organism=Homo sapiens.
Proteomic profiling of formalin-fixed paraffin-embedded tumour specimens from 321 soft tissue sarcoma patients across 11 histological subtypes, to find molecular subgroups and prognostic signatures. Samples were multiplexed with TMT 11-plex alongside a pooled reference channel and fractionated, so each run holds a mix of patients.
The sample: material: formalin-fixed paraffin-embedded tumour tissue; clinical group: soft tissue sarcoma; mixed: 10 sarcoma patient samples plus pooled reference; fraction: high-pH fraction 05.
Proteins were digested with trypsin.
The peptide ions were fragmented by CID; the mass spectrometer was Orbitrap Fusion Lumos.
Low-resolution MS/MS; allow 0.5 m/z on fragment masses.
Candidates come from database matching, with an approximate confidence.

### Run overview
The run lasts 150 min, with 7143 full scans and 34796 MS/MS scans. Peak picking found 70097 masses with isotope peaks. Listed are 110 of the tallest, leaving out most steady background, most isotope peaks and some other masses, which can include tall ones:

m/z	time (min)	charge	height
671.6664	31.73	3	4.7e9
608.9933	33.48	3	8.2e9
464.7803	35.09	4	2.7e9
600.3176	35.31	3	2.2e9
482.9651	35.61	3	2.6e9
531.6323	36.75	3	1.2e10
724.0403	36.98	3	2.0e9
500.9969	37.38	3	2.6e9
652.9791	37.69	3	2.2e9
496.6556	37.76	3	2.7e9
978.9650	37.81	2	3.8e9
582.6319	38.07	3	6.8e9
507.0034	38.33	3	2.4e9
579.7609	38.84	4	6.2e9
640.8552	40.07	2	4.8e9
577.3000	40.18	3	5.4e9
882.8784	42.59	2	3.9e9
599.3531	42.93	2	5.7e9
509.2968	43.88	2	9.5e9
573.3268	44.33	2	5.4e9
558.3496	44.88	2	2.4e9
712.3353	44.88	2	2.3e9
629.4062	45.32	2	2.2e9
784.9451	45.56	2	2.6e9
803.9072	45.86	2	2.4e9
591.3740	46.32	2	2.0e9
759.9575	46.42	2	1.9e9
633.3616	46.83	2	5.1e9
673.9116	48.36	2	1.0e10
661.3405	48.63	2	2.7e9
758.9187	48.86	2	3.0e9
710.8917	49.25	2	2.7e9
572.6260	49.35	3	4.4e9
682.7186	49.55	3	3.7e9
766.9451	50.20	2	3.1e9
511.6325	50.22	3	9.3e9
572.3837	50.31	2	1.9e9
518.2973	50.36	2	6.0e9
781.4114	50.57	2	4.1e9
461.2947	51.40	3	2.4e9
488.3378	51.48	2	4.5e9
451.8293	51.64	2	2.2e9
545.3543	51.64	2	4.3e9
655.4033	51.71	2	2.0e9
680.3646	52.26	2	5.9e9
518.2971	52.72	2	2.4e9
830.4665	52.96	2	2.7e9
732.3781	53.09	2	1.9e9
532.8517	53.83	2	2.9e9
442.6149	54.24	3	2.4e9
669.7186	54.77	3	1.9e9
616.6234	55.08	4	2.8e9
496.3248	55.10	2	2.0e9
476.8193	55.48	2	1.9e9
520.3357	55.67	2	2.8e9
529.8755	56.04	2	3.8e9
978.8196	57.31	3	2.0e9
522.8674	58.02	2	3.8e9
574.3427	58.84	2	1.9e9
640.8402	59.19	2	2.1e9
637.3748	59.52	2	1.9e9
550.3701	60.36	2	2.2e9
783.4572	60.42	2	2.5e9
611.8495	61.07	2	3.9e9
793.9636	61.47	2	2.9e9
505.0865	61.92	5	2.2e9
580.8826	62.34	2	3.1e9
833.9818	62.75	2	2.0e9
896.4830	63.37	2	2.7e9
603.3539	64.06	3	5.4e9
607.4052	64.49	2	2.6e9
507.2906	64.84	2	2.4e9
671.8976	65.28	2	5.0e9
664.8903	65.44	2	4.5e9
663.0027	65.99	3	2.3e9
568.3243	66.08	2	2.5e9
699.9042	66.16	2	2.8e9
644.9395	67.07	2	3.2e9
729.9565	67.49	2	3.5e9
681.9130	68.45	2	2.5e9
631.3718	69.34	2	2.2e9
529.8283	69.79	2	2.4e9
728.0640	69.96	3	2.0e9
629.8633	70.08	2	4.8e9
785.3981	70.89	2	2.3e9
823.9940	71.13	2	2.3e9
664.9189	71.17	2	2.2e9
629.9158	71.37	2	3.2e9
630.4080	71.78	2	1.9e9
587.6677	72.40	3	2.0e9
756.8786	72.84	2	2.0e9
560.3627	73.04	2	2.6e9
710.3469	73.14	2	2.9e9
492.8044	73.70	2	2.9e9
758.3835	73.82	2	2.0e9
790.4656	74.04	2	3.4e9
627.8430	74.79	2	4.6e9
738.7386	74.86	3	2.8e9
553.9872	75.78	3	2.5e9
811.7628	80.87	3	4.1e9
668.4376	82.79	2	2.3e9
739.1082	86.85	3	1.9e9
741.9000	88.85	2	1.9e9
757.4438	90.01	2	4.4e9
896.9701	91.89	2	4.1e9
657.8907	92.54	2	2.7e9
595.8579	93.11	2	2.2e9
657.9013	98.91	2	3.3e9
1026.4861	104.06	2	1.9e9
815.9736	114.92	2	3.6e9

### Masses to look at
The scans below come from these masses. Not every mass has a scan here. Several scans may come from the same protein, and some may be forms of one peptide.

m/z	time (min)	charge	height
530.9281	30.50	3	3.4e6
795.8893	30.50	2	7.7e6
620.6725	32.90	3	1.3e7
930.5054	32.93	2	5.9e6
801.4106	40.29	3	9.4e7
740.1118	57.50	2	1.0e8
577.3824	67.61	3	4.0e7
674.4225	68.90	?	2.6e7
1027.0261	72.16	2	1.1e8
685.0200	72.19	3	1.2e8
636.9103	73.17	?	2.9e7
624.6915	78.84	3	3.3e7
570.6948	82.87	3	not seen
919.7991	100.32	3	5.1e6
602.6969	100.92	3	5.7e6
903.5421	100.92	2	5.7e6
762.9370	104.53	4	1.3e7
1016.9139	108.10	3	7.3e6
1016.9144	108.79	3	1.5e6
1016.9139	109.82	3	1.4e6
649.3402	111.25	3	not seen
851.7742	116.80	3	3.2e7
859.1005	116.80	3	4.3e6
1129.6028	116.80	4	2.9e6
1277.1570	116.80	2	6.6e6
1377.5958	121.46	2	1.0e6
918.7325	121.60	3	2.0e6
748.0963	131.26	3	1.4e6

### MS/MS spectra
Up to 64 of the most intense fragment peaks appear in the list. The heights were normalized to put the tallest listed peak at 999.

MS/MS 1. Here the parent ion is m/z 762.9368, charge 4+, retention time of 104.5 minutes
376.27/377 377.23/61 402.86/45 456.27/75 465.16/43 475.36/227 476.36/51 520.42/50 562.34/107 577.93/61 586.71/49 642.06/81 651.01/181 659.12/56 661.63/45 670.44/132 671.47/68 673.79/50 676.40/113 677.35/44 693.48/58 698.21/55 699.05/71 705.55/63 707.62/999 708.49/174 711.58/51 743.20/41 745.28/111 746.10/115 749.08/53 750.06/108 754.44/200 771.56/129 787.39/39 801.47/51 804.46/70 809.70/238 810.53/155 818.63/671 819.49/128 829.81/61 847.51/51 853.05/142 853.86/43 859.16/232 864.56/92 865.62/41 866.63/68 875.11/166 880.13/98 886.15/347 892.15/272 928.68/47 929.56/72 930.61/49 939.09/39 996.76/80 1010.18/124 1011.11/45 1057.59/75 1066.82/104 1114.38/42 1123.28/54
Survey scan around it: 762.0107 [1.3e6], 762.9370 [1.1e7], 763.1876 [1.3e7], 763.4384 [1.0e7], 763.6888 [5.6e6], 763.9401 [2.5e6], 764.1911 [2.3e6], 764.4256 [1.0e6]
Ranked matches:
- (tmt)-IITITGTQDQIQN(deam)AQYLLQNSVK(tmt)	moderate
- (tmt)-IITITGTQDQIQ(deam)NAQYLLQNSVK(tmt)	very low
- (tmt)-IITITGTQDQIQNAQ(deam)YLLQNSVK(tmt)	very low
Positional isomers that this scan does not fully resolve.
Matched peaks for the leading candidate: y1 = 376.27; y1 iso1 = 377.23; b2 = 456.27; y2 = 475.36; y2 iso1 = 476.36; y3 = 562.34; b10 2+ = 651.01; b4 = 670.44; b4 iso1 = 671.47; y4 = 676.40; y4 iso1 = 677.35; b11 2+ = 707.62; y11 2+ = 754.44; b5 or b12 2+ = 771.56; y5 = 804.46; y12 2+ = 818.63; b14 2+ = 864.56; y13 2+ = 875.11; b15 2+ = 928.68; b7 = 929.56; b7 iso1 = 930.61; y14 2+ = 939.09; y15 2+ = 996.76; b16 2+ = 1010.18; b8 = 1057.59; b17 2+ = 1066.82; b18 2+ = 1123.28

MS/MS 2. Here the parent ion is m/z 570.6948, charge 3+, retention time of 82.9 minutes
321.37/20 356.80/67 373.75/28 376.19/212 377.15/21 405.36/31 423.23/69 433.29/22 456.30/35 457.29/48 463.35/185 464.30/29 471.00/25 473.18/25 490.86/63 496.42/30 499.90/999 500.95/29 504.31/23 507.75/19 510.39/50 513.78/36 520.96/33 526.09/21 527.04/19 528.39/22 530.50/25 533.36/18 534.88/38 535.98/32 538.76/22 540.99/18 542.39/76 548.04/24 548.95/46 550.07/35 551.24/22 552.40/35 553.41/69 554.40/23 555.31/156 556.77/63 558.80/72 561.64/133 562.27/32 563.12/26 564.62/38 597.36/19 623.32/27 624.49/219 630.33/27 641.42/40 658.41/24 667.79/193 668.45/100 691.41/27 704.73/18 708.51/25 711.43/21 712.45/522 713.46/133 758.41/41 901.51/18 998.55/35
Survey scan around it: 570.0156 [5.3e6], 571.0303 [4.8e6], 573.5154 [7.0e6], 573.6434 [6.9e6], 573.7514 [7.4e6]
Ranked matches:
- (tmt)-VVNVAPPLDLSK(tmt)	very high
Matched peaks: y1 = 376.19; y1 iso1 = 377.15; y2 = 463.35; y2 iso1 = 464.30; y7 2+ = 499.90; b3 = 542.39; b10 2+ or b4-NH3 = 624.49; b4 = 641.42; b11 2+ = 667.79; b5 = 712.45; b5 iso1 = 713.46; y6 = 901.51; y7 = 998.55

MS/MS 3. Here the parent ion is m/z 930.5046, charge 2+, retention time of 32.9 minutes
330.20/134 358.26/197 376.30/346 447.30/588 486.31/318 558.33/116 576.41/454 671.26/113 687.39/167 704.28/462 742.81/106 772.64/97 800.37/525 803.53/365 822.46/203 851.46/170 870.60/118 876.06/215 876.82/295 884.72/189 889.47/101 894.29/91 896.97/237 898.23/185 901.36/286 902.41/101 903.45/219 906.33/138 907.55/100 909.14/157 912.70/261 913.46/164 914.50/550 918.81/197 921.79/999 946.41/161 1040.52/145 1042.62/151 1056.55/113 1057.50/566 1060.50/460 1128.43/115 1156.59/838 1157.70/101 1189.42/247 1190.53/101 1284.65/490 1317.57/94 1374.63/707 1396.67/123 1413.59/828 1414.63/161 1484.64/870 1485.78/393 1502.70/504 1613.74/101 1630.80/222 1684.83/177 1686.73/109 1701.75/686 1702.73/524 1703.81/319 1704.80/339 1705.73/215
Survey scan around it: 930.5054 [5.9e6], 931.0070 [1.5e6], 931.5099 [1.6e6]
Ranked matches:
- (tmt)-QQGQEEQVQEAK(tmt)	very high
Matched peaks: a1 = 330.20; b1 = 358.26; y1 = 376.30; y2 = 447.30; b2 = 486.31; y3-H2O = 558.33; y3 = 576.41; b4 = 671.26; y4-NH3 = 687.39; y4 = 704.28; b5 = 800.37; y5 = 803.53; prec-H2O 2+ = 921.79; b7-NH3 = 1040.52; y7-H2O = 1042.62; b7 = 1057.50; y7 = 1060.50; b8 = 1156.59; b8 iso1 = 1157.70; y8 = 1189.42; y8 iso1 = 1190.53; b9 = 1284.65; y9 = 1317.57; y10 = 1374.63; b10-NH3 = 1396.67; b10 = 1413.59; b10 iso1 = 1414.63; b11 = 1484.64; b11 iso1 = 1485.78; y11 = 1502.70

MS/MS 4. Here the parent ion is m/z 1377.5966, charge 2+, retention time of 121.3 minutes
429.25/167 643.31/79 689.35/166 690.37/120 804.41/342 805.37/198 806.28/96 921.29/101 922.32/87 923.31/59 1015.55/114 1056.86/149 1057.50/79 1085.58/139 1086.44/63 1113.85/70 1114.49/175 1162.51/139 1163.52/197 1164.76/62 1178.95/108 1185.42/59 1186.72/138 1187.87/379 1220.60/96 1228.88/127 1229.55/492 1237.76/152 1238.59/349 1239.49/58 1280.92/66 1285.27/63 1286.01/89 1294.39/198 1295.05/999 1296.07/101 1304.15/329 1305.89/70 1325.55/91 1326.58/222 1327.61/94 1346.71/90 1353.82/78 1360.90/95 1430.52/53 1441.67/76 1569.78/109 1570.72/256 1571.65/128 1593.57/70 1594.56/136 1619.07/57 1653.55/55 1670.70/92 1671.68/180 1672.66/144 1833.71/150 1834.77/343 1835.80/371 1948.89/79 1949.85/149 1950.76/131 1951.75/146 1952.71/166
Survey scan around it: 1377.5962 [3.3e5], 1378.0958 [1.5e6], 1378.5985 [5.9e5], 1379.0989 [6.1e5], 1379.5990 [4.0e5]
Ranked matches:
- (tmt)-AQPYDPNFYDETYDYGGFTMM	very high
Matched peaks: b2 = 429.25; y6 = 643.31; b4 = 689.35; b5 = 804.41; b5 iso1 = 805.37; y7 = 806.28; y8 = 921.29; b7 = 1015.55; b8 = 1162.51; y10 = 1185.42; b9 = 1325.55; b11 = 1569.78; b12-NH3 = 1653.55; b12 = 1670.70; b13 = 1833.71; b14 = 1948.89; y16 = 1950.76; y16 iso1 = 1951.75

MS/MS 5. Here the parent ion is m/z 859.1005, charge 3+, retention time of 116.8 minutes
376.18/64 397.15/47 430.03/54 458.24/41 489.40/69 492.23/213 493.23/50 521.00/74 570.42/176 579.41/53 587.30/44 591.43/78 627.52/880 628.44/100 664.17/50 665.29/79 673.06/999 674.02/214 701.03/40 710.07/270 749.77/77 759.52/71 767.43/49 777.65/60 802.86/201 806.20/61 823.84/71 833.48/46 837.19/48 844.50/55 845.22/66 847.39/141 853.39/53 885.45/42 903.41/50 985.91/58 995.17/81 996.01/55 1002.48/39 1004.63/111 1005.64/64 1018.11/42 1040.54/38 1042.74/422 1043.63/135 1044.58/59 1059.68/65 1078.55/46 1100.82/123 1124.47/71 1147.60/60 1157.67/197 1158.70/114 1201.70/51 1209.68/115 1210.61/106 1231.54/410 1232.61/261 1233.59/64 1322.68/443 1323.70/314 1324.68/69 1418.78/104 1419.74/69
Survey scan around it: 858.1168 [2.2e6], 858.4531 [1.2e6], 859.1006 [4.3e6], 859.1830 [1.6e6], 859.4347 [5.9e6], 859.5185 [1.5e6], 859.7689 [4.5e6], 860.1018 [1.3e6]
Ranked matches:
- (tmt)-VEESTQVGGDPFPAVFGDFLGR plus a sodium ion in place of a proton (+21.982 Da), site not determined	high
Matched peaks: b2 = 458.24; y4 = 492.23; y4 iso1 = 493.23; b3 = 587.30; y12 2+ = 673.06; y7 = 833.48; b6-H2O = 885.45; b6 = 903.41; y19 2+ = 995.17; b7 = 1002.48; b18 2+ = 1042.74; b10 = 1231.54; b10 iso1 = 1232.61

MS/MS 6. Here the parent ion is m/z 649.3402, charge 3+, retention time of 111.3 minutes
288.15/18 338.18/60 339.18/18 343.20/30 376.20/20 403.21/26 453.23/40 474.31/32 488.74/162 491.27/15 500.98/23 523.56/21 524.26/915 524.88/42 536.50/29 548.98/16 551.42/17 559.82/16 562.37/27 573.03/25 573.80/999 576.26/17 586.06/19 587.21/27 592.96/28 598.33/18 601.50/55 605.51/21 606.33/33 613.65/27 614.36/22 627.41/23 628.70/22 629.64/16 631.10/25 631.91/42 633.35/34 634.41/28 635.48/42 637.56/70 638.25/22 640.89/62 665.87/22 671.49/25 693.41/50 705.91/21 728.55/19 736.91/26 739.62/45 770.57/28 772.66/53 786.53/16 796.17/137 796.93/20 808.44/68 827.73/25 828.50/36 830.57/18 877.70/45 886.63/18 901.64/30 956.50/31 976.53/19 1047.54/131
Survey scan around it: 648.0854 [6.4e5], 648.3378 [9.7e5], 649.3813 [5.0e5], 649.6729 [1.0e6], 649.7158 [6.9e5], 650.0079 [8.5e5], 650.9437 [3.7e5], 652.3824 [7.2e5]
Ranked matches:
- (tmt)-DEVVQVFDTSQFFR	low
Matched peaks: b2 = 474.31; y8 2+ or b7 2+ = 524.26; y9 2+ = 573.80; y12 2+ = 736.91; y8 = 1047.54

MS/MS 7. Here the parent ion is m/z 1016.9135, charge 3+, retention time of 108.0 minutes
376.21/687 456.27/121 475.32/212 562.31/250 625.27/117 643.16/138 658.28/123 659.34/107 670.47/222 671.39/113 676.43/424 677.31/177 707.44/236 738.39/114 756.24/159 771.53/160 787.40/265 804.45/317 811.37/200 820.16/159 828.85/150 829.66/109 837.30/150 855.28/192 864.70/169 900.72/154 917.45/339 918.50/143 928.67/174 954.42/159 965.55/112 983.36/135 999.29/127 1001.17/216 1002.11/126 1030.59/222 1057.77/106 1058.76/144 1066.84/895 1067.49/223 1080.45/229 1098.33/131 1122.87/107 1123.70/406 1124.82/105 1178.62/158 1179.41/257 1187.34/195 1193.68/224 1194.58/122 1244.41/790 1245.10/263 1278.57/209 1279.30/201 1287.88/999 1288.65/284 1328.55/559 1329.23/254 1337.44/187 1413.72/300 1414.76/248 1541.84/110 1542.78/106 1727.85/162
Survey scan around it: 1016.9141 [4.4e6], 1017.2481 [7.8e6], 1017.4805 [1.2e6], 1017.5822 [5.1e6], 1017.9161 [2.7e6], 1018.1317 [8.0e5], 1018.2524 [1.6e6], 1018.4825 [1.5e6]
Ranked matches:
- (tmt)-IITITGTQDQIQN(deam)AQYLLQNSVK(tmt)	low
- (tmt)-IITITGTQDQIQ(deam)NAQYLLQNSVK(tmt)	very low
- (tmt)-IITITGTQDQ(deam)IQNAQYLLQNSVK(tmt)	very low
Positional isomers that this scan does not fully resolve.
Matched peaks for the leading candidate: y1 = 376.21; b2 = 456.27; y2 = 475.32; y3 = 562.31; b4 = 670.47; b4 iso1 = 671.39; y4 = 676.43; y4 iso1 = 677.31; b11 2+ = 707.44; b5 or b12 2+ = 771.53; y5-NH3 = 787.40; y5 = 804.45; b13 2+ = 828.85; b14 2+ = 864.70; y6 = 917.45; y6 iso1 = 918.50; b15 2+ = 928.67; b16-H2O 2+ = 1001.17; y7 = 1030.59; b17-H2O 2+ or b8 = 1057.77; b17 2+ = 1066.84; b19 2+ = 1187.34; y8 = 1193.68; y8 iso1 = 1194.58; b20 2+ = 1244.41; b21 2+ = 1287.88; b22 2+ = 1337.44; b11 = 1413.72; b11 iso1 = 1414.76; b12 = 1541.84; b12 iso1 = 1542.78; b14 = 1727.85

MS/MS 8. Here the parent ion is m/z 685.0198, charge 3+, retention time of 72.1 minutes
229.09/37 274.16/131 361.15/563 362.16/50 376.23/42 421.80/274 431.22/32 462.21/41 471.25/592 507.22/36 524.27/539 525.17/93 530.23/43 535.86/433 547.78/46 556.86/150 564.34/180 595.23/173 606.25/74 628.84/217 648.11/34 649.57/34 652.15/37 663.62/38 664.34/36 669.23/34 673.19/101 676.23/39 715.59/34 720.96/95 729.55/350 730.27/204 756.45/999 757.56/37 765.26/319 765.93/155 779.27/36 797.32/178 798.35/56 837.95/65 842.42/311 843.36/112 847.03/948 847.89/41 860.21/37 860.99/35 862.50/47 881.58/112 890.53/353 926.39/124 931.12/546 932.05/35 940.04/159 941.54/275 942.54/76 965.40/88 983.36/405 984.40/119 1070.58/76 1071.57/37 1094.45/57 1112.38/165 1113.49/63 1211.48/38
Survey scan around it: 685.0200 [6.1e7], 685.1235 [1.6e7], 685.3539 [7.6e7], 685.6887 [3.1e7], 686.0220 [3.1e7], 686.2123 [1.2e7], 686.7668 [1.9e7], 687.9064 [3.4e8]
Ranked matches:
- (tmt)-VEAAEIVEGEDSAYSVR	very high
Matched peaks: y2 = 274.16; y3 = 361.15; y3 iso1 = 362.16; b6 2+ = 421.80; b7 2+ = 471.25; y4-NH3 = 507.22; y4 = 524.27; y4 iso1 = 525.17; b8 2+ = 535.86; y10-H2O 2+ = 547.78; y10 2+ = 556.86; b9 2+ = 564.34; y5 = 595.23; y11 2+ = 606.25; b10 2+ = 628.84; y6-H2O = 664.34; b12-H2O 2+ = 720.96; b12 2+ = 730.27; b13-H2O 2+ = 756.45; b13 2+ = 765.26; y7-H2O = 779.27; y7 = 797.32; b14-H2O 2+ = 837.95; b6 = 842.42; b6 iso1 = 843.36; b14 2+ = 847.03; b15-H2O 2+ = 881.58; b15 2+ = 890.53; y8 = 926.39; b16-H2O 2+ = 931.12; b16 2+ = 940.04; b7 = 941.54; b7 iso1 = 942.54; y9-H2O = 965.40; y9 = 983.36; y9 iso1 = 984.40; b8 = 1070.58; b8 iso1 = 1071.57; y10-H2O = 1094.45; y10 = 1112.38; y10 iso1 = 1113.49; y11 = 1211.48

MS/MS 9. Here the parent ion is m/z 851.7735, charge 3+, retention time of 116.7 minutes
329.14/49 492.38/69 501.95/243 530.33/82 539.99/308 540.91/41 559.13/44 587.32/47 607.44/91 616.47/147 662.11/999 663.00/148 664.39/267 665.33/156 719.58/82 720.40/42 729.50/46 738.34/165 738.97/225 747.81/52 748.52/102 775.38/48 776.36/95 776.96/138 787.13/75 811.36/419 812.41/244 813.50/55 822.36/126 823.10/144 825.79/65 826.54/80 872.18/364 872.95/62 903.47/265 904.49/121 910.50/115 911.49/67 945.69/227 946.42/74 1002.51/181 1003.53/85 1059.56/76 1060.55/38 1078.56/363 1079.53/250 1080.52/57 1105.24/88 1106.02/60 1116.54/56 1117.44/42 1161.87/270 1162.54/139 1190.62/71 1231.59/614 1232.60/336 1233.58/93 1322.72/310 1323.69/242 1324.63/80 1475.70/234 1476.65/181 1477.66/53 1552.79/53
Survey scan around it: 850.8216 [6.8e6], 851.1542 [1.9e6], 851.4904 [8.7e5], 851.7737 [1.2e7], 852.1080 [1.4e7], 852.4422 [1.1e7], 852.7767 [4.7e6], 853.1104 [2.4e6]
Compared with scan 5, this peptide measures about 21.98 Da lighter. Recurring here: that scan's b3, b6, b7, b10 and y4. Moved by the same mass, divided by the ion's charge: scan 5's y7 to 811.36, y12 2+ to 662.11.
Ranked matches:
- (tmt)-VEESTQVGGDPFPAVFGDFLGR	very high
Matched peaks: b1 = 329.14; y4 = 492.38; b7 2+ = 501.95; b8 2+ = 530.33; y10 2+ = 539.99; b3 = 587.32; y5 = 607.44; b10 2+ = 616.47; y12 2+ = 662.11; y6 = 664.39; y13 2+ = 719.58; b12-H2O 2+ = 729.50; b12 2+ = 738.34; y14 2+ = 747.81; b5 = 775.38; y15 2+ = 776.36; b13 2+ = 787.13; y7 = 811.36; y7 iso1 = 812.41; b14 2+ = 822.36; y16 2+ = 825.79; b15 2+ = 872.18; b6 = 903.47; b6 iso1 = 904.49; y8 = 910.50; y8 iso1 = 911.49; b16 2+ = 945.69; b7 = 1002.51; b7 iso1 = 1003.53; b8 = 1059.56; y10 = 1078.56; y10 iso1 = 1079.53; b19 2+ = 1105.24; b9 = 1116.54; b9 iso1 = 1117.44; b20 2+ = 1161.87; b10 = 1231.59; b10 iso1 = 1232.60; y12 = 1322.72; y12 iso1 = 1323.69; b12 = 1475.70; b12 iso1 = 1476.65

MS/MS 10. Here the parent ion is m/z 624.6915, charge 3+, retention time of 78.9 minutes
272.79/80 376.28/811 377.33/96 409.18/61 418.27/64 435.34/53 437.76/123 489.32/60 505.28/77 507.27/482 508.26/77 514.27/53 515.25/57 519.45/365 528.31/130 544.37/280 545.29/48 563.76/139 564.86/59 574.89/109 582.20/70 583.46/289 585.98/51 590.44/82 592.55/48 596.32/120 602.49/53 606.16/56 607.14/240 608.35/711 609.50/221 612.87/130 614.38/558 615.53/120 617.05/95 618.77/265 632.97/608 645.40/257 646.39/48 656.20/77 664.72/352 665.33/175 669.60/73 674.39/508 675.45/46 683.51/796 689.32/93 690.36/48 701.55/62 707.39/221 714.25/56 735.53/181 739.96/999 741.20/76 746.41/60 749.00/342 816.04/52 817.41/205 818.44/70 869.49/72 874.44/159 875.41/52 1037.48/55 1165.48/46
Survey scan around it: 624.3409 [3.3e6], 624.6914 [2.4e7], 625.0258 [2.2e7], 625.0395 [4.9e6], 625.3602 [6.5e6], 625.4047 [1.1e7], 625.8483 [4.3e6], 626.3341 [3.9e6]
Ranked matches:
- (tmt)-LQAFQGYQVTMK(tmt)	very high
Matched peaks: y1 = 376.28; y1 iso1 = 377.33; y5 2+ = 418.27; b6 2+ = 437.76; y2-H2O = 489.32; y2 = 507.27; y2 iso1 = 508.26; a3 = 514.27; b7 2+ = 519.45; y7 2+ = 528.31; b8 2+ or y8-H2O 2+ = 583.46; y3 = 608.35; y3 iso1 = 609.50; prec-H2O 3+ = 618.77; b9 2+ = 632.97; b10-H2O 2+ = 674.39; b10 2+ = 683.51; b4 = 689.32; y10 2+ = 701.55; y4 = 707.39; b11-H2O 2+ = 739.96; b11 2+ = 749.00; b5 = 817.41; b6 = 874.44; b6 iso1 = 875.41; b7 = 1037.48

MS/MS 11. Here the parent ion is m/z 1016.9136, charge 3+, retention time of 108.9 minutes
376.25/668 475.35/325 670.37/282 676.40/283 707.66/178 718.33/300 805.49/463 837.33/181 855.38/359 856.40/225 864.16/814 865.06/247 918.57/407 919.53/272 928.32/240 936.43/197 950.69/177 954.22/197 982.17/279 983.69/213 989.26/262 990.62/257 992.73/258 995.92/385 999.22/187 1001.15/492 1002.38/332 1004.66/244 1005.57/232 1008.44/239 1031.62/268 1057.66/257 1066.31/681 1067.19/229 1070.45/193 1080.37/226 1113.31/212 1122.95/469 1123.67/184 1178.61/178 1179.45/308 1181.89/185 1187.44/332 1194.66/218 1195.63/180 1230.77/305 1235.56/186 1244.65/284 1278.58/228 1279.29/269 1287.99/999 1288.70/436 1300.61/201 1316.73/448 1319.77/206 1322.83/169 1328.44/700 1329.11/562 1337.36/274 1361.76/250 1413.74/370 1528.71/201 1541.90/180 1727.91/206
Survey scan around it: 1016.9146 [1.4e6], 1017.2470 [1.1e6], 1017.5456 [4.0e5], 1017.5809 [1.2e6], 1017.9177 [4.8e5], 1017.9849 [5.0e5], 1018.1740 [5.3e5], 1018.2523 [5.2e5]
Ranked matches:
- (tmt)-IITITGTQDQIQNAQYLLQ(deam)NSVK(tmt)	high
- (tmt)-IITITGTQDQIQNAQYLLQN(deam)SVK(tmt)	very low
Positional isomers that this scan does not fully resolve.
Matched peaks for the leading candidate: y1 = 376.25; y2 = 475.35; b4 = 670.37; y4 = 676.40; b11 2+ = 707.66; y5 = 805.49; b14 2+ = 864.16; y6 = 918.57; y6 iso1 = 919.53; b15 2+ = 928.32; y7 = 1031.62; b8 = 1057.66; b17 2+ = 1066.31; b18 2+ = 1122.95; b19 2+ = 1187.44; y8 = 1194.66; y8 iso1 = 1195.63; b20 2+ = 1244.65; b21 2+ = 1287.99; b10 = 1300.61; y9 = 1322.83; b22-H2O 2+ = 1328.44; b22 2+ = 1337.36; b11 = 1413.74; b12 = 1541.90

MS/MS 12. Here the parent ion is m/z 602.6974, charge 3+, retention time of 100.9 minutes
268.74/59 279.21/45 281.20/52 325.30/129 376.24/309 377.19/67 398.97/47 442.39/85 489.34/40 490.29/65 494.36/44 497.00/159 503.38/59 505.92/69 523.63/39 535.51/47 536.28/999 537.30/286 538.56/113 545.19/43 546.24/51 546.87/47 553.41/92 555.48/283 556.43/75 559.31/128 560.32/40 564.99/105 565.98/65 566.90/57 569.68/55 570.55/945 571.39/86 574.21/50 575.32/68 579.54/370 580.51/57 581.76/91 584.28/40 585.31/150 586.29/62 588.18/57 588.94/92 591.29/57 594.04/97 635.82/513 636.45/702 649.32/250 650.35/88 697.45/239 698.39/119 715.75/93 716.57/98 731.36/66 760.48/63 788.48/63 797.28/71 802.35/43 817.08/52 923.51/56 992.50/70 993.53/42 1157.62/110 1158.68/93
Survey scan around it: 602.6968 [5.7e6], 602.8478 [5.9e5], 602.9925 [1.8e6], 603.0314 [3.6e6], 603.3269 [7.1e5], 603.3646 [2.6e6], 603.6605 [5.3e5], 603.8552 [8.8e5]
Ranked matches:
- (tmt)-LQLLPESFIC(cam)K(tmt)	very high
Matched peaks: y2 2+ = 268.74; y3 2+ = 325.30; y1 = 376.24; y1 iso1 = 377.19; y5 2+ = 442.39; b7-H2O 2+ = 497.00; b7 2+ = 505.92; y2 = 536.28; y2 iso1 = 537.30; y7 2+ = 555.48; b8-H2O 2+ = 570.55; b8 2+ = 579.54; b3 = 584.28; b9 2+ = 635.82; y3 = 649.32; y3 iso1 = 650.35; b4 = 697.45; b4 iso1 = 698.39; b10 2+ = 715.75; b6 = 923.51; b8 = 1157.62; b8 iso1 = 1158.68

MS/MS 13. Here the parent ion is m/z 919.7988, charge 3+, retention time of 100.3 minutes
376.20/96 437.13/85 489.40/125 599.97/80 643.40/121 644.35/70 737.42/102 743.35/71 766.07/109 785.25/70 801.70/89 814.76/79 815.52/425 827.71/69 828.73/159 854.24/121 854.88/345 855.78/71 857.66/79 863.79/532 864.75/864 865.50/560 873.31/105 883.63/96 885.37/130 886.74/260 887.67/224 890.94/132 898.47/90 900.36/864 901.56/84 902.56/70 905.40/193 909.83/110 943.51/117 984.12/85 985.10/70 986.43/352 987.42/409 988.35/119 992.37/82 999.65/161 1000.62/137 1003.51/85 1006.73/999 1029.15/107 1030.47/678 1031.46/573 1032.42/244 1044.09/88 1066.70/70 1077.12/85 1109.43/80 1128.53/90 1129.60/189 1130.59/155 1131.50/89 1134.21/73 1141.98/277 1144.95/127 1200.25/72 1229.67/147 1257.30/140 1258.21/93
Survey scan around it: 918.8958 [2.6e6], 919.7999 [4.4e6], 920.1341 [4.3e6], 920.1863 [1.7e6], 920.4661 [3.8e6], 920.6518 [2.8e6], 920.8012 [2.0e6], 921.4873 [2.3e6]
Ranked matches: unassigned

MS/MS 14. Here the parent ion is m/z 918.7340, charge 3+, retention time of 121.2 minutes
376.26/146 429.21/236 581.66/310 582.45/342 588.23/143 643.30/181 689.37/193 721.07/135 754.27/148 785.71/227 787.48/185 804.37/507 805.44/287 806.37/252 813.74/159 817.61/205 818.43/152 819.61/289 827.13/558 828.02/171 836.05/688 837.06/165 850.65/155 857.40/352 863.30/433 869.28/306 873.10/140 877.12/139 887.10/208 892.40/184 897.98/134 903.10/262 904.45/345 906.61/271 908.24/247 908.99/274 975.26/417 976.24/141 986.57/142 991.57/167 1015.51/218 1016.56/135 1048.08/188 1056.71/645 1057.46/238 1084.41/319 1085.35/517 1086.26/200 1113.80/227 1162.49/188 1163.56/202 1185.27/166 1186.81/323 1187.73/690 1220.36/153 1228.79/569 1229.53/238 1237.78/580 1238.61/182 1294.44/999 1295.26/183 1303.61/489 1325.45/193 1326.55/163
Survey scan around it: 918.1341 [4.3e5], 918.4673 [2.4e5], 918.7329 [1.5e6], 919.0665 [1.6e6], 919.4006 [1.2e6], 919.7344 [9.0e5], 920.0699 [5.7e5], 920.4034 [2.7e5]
The same neutral mass as scan 4, at another charge and at about the same time. Shared peaks include scan 4's b2, b4, b5, b7, b8, b9, y6 and y10.
Ranked matches:
- (tmt)-AQPYDPNFYDETYDYGGFTMM	high
Matched peaks: b2 = 429.21; y6 = 643.30; b4 = 689.37; b10 2+ = 721.07; b11 2+ = 785.71; b5-NH3 = 787.48; b5 = 804.37; b5 iso1 = 805.44; b12-H2O 2+ = 827.13; b12 2+ = 836.05; b14 2+ = 975.26; b7 = 1015.51; b7 iso1 = 1016.56; b15 2+ = 1056.71; y9 = 1084.41; b16 2+ = 1085.35; b17 2+ = 1113.80; b8 = 1162.49; y10 = 1185.27; b18 2+ = 1186.81; b19-H2O 2+ = 1228.79; b19 2+ = 1237.78; b9 = 1325.45; b9 iso1 = 1326.55

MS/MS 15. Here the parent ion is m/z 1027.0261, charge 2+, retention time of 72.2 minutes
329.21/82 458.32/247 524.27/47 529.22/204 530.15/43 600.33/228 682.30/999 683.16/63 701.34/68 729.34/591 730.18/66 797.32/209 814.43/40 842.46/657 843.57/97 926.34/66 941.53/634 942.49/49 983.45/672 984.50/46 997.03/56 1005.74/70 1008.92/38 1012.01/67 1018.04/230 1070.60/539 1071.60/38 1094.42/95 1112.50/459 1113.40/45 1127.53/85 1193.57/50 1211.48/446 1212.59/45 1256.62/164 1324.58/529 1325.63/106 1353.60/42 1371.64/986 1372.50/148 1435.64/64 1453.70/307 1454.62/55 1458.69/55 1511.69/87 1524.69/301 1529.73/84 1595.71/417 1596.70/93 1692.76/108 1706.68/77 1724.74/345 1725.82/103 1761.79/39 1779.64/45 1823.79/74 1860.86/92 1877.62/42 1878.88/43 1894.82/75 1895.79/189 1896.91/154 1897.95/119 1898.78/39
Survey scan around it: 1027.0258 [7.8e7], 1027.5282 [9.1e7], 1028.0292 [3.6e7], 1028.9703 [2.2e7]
The same neutral mass as scan 8, in a different charge state and at about the same time. Recurring here: that scan's b7, b8, y4, y7, y8, y9, y10 and y11.
Ranked matches:
- (tmt)-VEAAEIVEGEDSAYSVR	very high
Matched peaks: b1 = 329.21; b2 = 458.32; y4 = 524.27; b3 = 529.22; b3 iso1 = 530.15; b4 = 600.33; y6 = 682.30; y6 iso1 = 683.16; a5 = 701.34; b5 = 729.34; b5 iso1 = 730.18; y7 = 797.32; a6 = 814.43; b6 = 842.46; b6 iso1 = 843.57; y8 = 926.34; b7 = 941.53; b7 iso1 = 942.49; y9 = 983.45; y9 iso1 = 984.50; prec-H2O 2+ = 1018.04; b8 = 1070.60; b8 iso1 = 1071.60; y10-H2O = 1094.42; y10 = 1112.50; y10 iso1 = 1113.40; b9 = 1127.53; y11-H2O = 1193.57; y11 = 1211.48; y11 iso1 = 1212.59; b10 = 1256.62; y12 = 1324.58; y12 iso1 = 1325.63; b11-H2O = 1353.60; b11 = 1371.64; b11 iso1 = 1372.50; y13-H2O = 1435.64; y13 = 1453.70; y13 iso1 = 1454.62; b12 = 1458.69; b13-H2O = 1511.69; y14 = 1524.69; b13 = 1529.73; y15 = 1595.71; y15 iso1 = 1596.70; b14 = 1692.76; y16-H2O = 1706.68; y16 = 1724.74; y16 iso1 = 1725.82; b15-H2O = 1761.79; b16-H2O = 1860.86; b16 = 1878.88

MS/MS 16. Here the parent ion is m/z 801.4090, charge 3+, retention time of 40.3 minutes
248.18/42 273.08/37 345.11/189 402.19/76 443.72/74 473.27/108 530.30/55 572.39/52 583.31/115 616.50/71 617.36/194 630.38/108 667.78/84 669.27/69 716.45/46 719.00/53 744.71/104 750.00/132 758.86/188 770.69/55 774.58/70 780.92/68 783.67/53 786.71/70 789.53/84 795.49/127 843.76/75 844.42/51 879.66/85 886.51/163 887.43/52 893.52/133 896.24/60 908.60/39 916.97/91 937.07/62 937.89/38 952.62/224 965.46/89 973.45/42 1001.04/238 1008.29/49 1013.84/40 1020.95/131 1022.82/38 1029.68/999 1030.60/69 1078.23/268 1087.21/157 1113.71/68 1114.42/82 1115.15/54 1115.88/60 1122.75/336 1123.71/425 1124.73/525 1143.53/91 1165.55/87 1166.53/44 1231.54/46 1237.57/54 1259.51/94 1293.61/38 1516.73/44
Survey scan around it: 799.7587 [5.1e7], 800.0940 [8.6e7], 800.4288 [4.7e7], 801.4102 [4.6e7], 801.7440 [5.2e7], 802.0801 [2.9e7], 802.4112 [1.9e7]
Ranked matches: unassigned

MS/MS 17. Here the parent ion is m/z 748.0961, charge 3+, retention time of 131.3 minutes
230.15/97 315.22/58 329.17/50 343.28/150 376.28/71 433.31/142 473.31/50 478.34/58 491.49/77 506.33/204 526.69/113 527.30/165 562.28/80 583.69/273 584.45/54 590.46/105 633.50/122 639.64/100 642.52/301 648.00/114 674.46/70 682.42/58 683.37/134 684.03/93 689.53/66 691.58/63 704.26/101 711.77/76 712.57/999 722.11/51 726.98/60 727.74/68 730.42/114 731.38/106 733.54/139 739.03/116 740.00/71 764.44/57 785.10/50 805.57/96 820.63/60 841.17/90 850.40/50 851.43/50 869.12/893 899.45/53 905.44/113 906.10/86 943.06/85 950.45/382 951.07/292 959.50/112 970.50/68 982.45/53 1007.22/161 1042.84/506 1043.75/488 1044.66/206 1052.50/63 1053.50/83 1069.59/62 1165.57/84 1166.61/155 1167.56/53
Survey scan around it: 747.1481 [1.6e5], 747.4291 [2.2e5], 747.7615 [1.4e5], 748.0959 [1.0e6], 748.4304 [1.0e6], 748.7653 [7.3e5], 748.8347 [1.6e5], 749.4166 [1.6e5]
Ranked matches: no reliable match

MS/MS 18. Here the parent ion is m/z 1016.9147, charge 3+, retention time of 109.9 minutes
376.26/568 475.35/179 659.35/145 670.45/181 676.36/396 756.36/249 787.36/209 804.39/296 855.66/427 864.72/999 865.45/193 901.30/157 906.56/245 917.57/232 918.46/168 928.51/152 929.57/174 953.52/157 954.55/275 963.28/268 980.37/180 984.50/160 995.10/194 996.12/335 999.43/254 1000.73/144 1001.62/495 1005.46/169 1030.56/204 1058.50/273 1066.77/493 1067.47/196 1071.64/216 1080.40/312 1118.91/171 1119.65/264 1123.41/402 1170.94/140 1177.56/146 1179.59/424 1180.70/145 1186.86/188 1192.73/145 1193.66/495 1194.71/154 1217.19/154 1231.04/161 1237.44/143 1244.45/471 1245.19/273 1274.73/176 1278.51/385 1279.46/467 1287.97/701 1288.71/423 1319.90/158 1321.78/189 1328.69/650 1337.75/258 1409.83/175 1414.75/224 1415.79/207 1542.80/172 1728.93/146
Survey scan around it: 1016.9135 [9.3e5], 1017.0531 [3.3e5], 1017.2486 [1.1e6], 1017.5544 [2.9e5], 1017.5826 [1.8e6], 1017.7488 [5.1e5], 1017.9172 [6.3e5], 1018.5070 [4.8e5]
Same precursor as scan 11. A modification may sit on another residue here, which would move the fragments between the two sites. Recurring here: that scan's b15 2+, b17 2+, b18 2+, b20 2+, b21 2+, y1, y2 and y4.
Ranked matches:
- (tmt)-IITITGTQ(deam)DQIQNAQYLLQNSVK(tmt)	low
- (tmt)-IITITGTQDQ(deam)IQNAQYLLQNSVK(tmt)	very low
- (tmt)-IITITGTQDQIQ(deam)NAQYLLQNSVK(tmt)	very low
Positional isomers that this scan does not fully resolve.
Matched peaks for the leading candidate: y1 = 376.26; y2 = 475.35; y4-NH3 = 659.35; b4 = 670.45; y4 = 676.36; y5-NH3 = 787.36; y5 = 804.39; b14-H2O 2+ = 855.66; b14 2+ = 864.72; y13-H2O 2+ = 865.45; y6 = 917.57; y6 iso1 = 918.46; b15 2+ = 928.51; b7 = 929.57; y15 2+ = 996.12; y7 = 1030.56; b8 = 1058.50; b17 2+ = 1066.77; b18 2+ = 1123.41; y8 = 1193.66; y8 iso1 = 1194.71; b20 2+ = 1244.45; b21 2+ = 1287.97; y9 = 1321.78; b11 = 1414.75; b11 iso1 = 1415.79; b12 = 1542.80

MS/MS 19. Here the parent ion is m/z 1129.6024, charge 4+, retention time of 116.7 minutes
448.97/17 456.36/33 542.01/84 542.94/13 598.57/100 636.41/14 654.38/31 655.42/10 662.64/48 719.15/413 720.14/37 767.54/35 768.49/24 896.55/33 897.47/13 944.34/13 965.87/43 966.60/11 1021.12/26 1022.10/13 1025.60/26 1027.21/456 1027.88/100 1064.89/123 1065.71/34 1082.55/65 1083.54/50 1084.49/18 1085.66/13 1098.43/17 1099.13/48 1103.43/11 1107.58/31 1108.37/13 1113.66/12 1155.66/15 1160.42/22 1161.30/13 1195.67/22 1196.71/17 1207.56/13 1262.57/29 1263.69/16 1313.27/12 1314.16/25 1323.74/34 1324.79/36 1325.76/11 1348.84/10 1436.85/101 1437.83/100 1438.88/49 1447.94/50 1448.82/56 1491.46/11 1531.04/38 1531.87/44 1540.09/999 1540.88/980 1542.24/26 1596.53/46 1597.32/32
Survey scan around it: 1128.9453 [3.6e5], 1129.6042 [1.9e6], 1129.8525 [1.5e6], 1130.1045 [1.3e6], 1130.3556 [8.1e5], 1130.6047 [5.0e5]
Ranked matches:
- (tmt)-IIPTLEEGLQLPSPTATSQLPLESDAVEC(cam)LN(deam)YQHYK(tmt) via the M+1 peak	moderate
- (tmt)-IIPTLEEGLQLPSPTATSQLPLESDAVEC(cam)LNYQ(deam)HYK(tmt) via the M+1 peak	very low
Matched peaks for the leading candidate: b2 = 456.36; y6 2+ or b8 2+ = 542.01; y7 2+ or b9 2+ = 598.57; b4 = 654.38; b4 iso1 = 655.42; b11 2+ = 719.15; b5 = 767.54; b6 = 896.55; b6 iso1 = 897.47; b7 = 1025.60; y25 3+ = 1027.21; y26 3+ = 1064.89; b20 2+ = 1160.42; y19 2+ = 1262.57; b10 = 1323.74; b10 iso1 = 1324.79; b11 = 1436.85; b11 iso1 = 1437.83; y23 2+ = 1447.94; y25 2+ = 1540.09; y26 2+ = 1596.53

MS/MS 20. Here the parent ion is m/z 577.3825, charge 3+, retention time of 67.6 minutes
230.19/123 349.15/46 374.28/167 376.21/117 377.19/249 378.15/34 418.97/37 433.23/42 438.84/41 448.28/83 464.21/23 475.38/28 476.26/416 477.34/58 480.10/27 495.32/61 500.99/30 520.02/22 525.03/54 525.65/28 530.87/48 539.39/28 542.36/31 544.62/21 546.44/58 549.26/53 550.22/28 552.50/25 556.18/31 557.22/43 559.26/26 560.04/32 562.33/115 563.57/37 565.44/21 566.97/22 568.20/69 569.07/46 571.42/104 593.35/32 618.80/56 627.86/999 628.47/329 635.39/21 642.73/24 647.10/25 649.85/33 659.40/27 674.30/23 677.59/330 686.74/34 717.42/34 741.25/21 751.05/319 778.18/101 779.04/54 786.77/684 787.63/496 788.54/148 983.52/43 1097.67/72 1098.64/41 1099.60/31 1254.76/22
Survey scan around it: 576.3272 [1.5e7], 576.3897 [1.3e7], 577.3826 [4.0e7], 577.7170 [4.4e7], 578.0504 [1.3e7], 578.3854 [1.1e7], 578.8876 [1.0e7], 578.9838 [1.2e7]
Ranked matches:
- (tmt)-FVPPALE(me)K(tmt)K(tmt)	high
Matched peaks: a1 = 349.15; y1 = 376.21; b1 = 377.19; b1 iso1 = 378.15; a2 = 448.28; b2 = 476.26; b2 iso1 = 477.34; y4 2+ = 495.32; y5 2+ = 530.87; prec-H2O 3+ = 571.42; y7 2+ = 627.86; y8 2+ = 677.59; y7 = 1254.76

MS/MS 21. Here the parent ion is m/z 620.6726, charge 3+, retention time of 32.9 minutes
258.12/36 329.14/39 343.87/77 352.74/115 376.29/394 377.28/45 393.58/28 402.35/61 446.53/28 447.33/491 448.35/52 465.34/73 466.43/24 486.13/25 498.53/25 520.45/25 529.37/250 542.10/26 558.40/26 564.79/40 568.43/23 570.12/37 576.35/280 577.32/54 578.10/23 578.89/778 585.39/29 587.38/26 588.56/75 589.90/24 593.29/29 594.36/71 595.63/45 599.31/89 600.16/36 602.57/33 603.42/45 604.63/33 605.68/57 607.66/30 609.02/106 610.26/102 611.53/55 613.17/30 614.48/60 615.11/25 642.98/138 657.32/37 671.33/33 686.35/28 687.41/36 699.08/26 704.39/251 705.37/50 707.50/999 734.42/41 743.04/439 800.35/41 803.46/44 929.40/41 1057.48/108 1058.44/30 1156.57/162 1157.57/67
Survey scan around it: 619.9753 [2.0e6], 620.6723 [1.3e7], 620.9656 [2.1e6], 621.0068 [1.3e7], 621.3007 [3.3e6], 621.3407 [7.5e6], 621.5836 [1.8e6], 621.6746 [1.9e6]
Same neutral mass as scan 3, at another charge and at about the same time. Shared peaks include that scan's b5, b7, b8, y1, y2, y3, y4 and y5.
Ranked matches:
- (tmt)-QQGQEEQVQEAK(tmt)	very high
Matched peaks: y4 2+ = 352.74; y1 = 376.29; y1 iso1 = 377.28; y2 = 447.33; y2 iso1 = 448.35; b6 2+ = 465.34; b7 2+ = 529.37; y3-H2O = 558.40; y3 = 576.35; y3 iso1 = 577.32; b8 2+ = 578.89; b9 2+ = 642.98; b4 = 671.33; y4-H2O = 686.35; y4-NH3 = 687.41; y4 = 704.39; y4 iso1 = 705.37; b10 2+ = 707.50; b11 2+ = 743.04; b5 = 800.35; y5 = 803.46; b6 = 929.40; b7 = 1057.48; b7 iso1 = 1058.44; b8 = 1156.57; b8 iso1 = 1157.57

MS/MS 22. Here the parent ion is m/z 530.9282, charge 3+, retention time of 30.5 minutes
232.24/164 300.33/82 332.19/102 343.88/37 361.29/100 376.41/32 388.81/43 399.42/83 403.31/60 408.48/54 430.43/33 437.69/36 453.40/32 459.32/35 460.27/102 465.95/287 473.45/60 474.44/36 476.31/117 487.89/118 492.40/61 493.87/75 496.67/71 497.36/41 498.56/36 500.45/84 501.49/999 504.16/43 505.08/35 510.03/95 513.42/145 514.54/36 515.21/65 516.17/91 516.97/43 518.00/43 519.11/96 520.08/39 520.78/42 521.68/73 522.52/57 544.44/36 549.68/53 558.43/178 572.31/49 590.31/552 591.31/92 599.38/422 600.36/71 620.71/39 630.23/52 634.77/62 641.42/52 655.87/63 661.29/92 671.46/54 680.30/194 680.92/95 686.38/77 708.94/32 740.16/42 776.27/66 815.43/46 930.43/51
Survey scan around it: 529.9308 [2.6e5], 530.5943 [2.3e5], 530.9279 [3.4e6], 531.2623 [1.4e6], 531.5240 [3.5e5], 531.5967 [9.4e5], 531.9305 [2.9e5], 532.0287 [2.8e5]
Ranked matches:
- (tmt)-AQAVSEDAGGN(deam)EGR	very high
Matched peaks: y2 = 232.24; b4 2+ = 300.33; y3 = 361.29; y8 2+ = 388.81; y9 2+ = 453.40; b7 2+ = 465.95; y4 = 476.31; y10-H2O 2+ = 487.89; b3 = 500.45; b8 2+ = 501.49; b10 2+ = 558.43; y6-H2O = 572.31; y6 = 590.31; y6 iso1 = 591.31; b4 = 599.38; b4 iso1 = 600.36; y7 = 661.29; b12 2+ = 680.30; b5 = 686.38; b13 2+ = 708.94; b6 = 815.43

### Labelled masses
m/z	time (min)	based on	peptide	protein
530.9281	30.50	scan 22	(tmt)-AQAVSEDAGGN(deam)EGR	EIF3B
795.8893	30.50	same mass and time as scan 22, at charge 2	(tmt)-AQAVSEDAGGN(deam)EGR	EIF3B
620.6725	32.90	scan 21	(tmt)-QQGQEEQVQEAK(tmt)	ANK1
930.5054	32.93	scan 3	(tmt)-QQGQEEQVQEAK(tmt)	ANK1
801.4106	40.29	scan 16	unlabelled	-
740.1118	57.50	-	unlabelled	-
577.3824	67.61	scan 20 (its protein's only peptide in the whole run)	(tmt)-FVPPALE(me)K(tmt)K(tmt)	NAXE (rests on one peptide)
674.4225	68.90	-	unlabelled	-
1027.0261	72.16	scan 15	(tmt)-VEAAEIVEGEDSAYSVR	FLNC
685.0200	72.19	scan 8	(tmt)-VEAAEIVEGEDSAYSVR	FLNC
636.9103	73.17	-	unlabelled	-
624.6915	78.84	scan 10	(tmt)-LQAFQGYQVTMK(tmt)	OTC
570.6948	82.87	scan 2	(tmt)-VVNVAPPLDLSK(tmt)	FLNC
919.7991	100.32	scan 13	unlabelled	-
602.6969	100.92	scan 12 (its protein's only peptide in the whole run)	(tmt)-LQLLPESFIC(cam)K(tmt)	FBXO7 (rests on one peptide)
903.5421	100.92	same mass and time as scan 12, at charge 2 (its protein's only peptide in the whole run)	(tmt)-LQLLPESFIC(cam)K(tmt)	FBXO7 (rests on one peptide)
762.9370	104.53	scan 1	(tmt)-IITITGTQDQIQN(deam)AQYLLQNSVK(tmt) (site uncertain)	HNRNPK
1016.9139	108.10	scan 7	(tmt)-IITITGTQDQIQN(deam)AQYLLQNSVK(tmt) (only a guess)	HNRNPK, if the peptide is right
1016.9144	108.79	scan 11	(tmt)-IITITGTQDQIQNAQYLLQ(deam)NSVK(tmt) (site uncertain)	HNRNPK
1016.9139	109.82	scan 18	(tmt)-IITITGTQ(deam)DQIQNAQYLLQNSVK(tmt) (site uncertain)	HNRNPK
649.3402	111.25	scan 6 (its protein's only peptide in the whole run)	(tmt)-DEVVQVFDTSQFFR (uncertain)	IRF8, if the peptide is right (rests on one peptide)
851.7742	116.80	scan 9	(tmt)-VEESTQVGGDPFPAVFGDFLGR	FLNC
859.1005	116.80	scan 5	(tmt)-VEESTQVGGDPFPAVFGDFLGR + a sodium ion in place of a proton (+21.982 Da) (site open)	FLNC
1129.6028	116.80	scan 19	(tmt)-IIPTLEEGLQLPSPTATSQLPLESDAVEC(cam)LN(deam)YQHYK(tmt) via the M+1 peak (uncertain)	HNRNPK
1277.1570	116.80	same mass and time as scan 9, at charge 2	(tmt)-VEESTQVGGDPFPAVFGDFLGR	FLNC
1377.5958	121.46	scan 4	(tmt)-AQPYDPNFYDETYDYGGFTMM	HNRNPK
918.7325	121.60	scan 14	(tmt)-AQPYDPNFYDETYDYGGFTMM	HNRNPK
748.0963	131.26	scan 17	unlabelled	-

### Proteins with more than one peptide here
- Scans 1, 4, 11, 14, 18 and 19: 3 peptides of Heterogeneous nuclear ribonucleoprotein K (HNRNPK, P61978). These scans cover residues 104-139, 222-242 and 434-456 of its 463 residues. Scan 7 may belong here too.
- Scans 2, 5, 8, 9 and 15: 3 peptides of Filamin-C (FLNC, Q14315). These scans cover residues 957-968, 2207-2228 and 2261-2277 of its 2725 residues.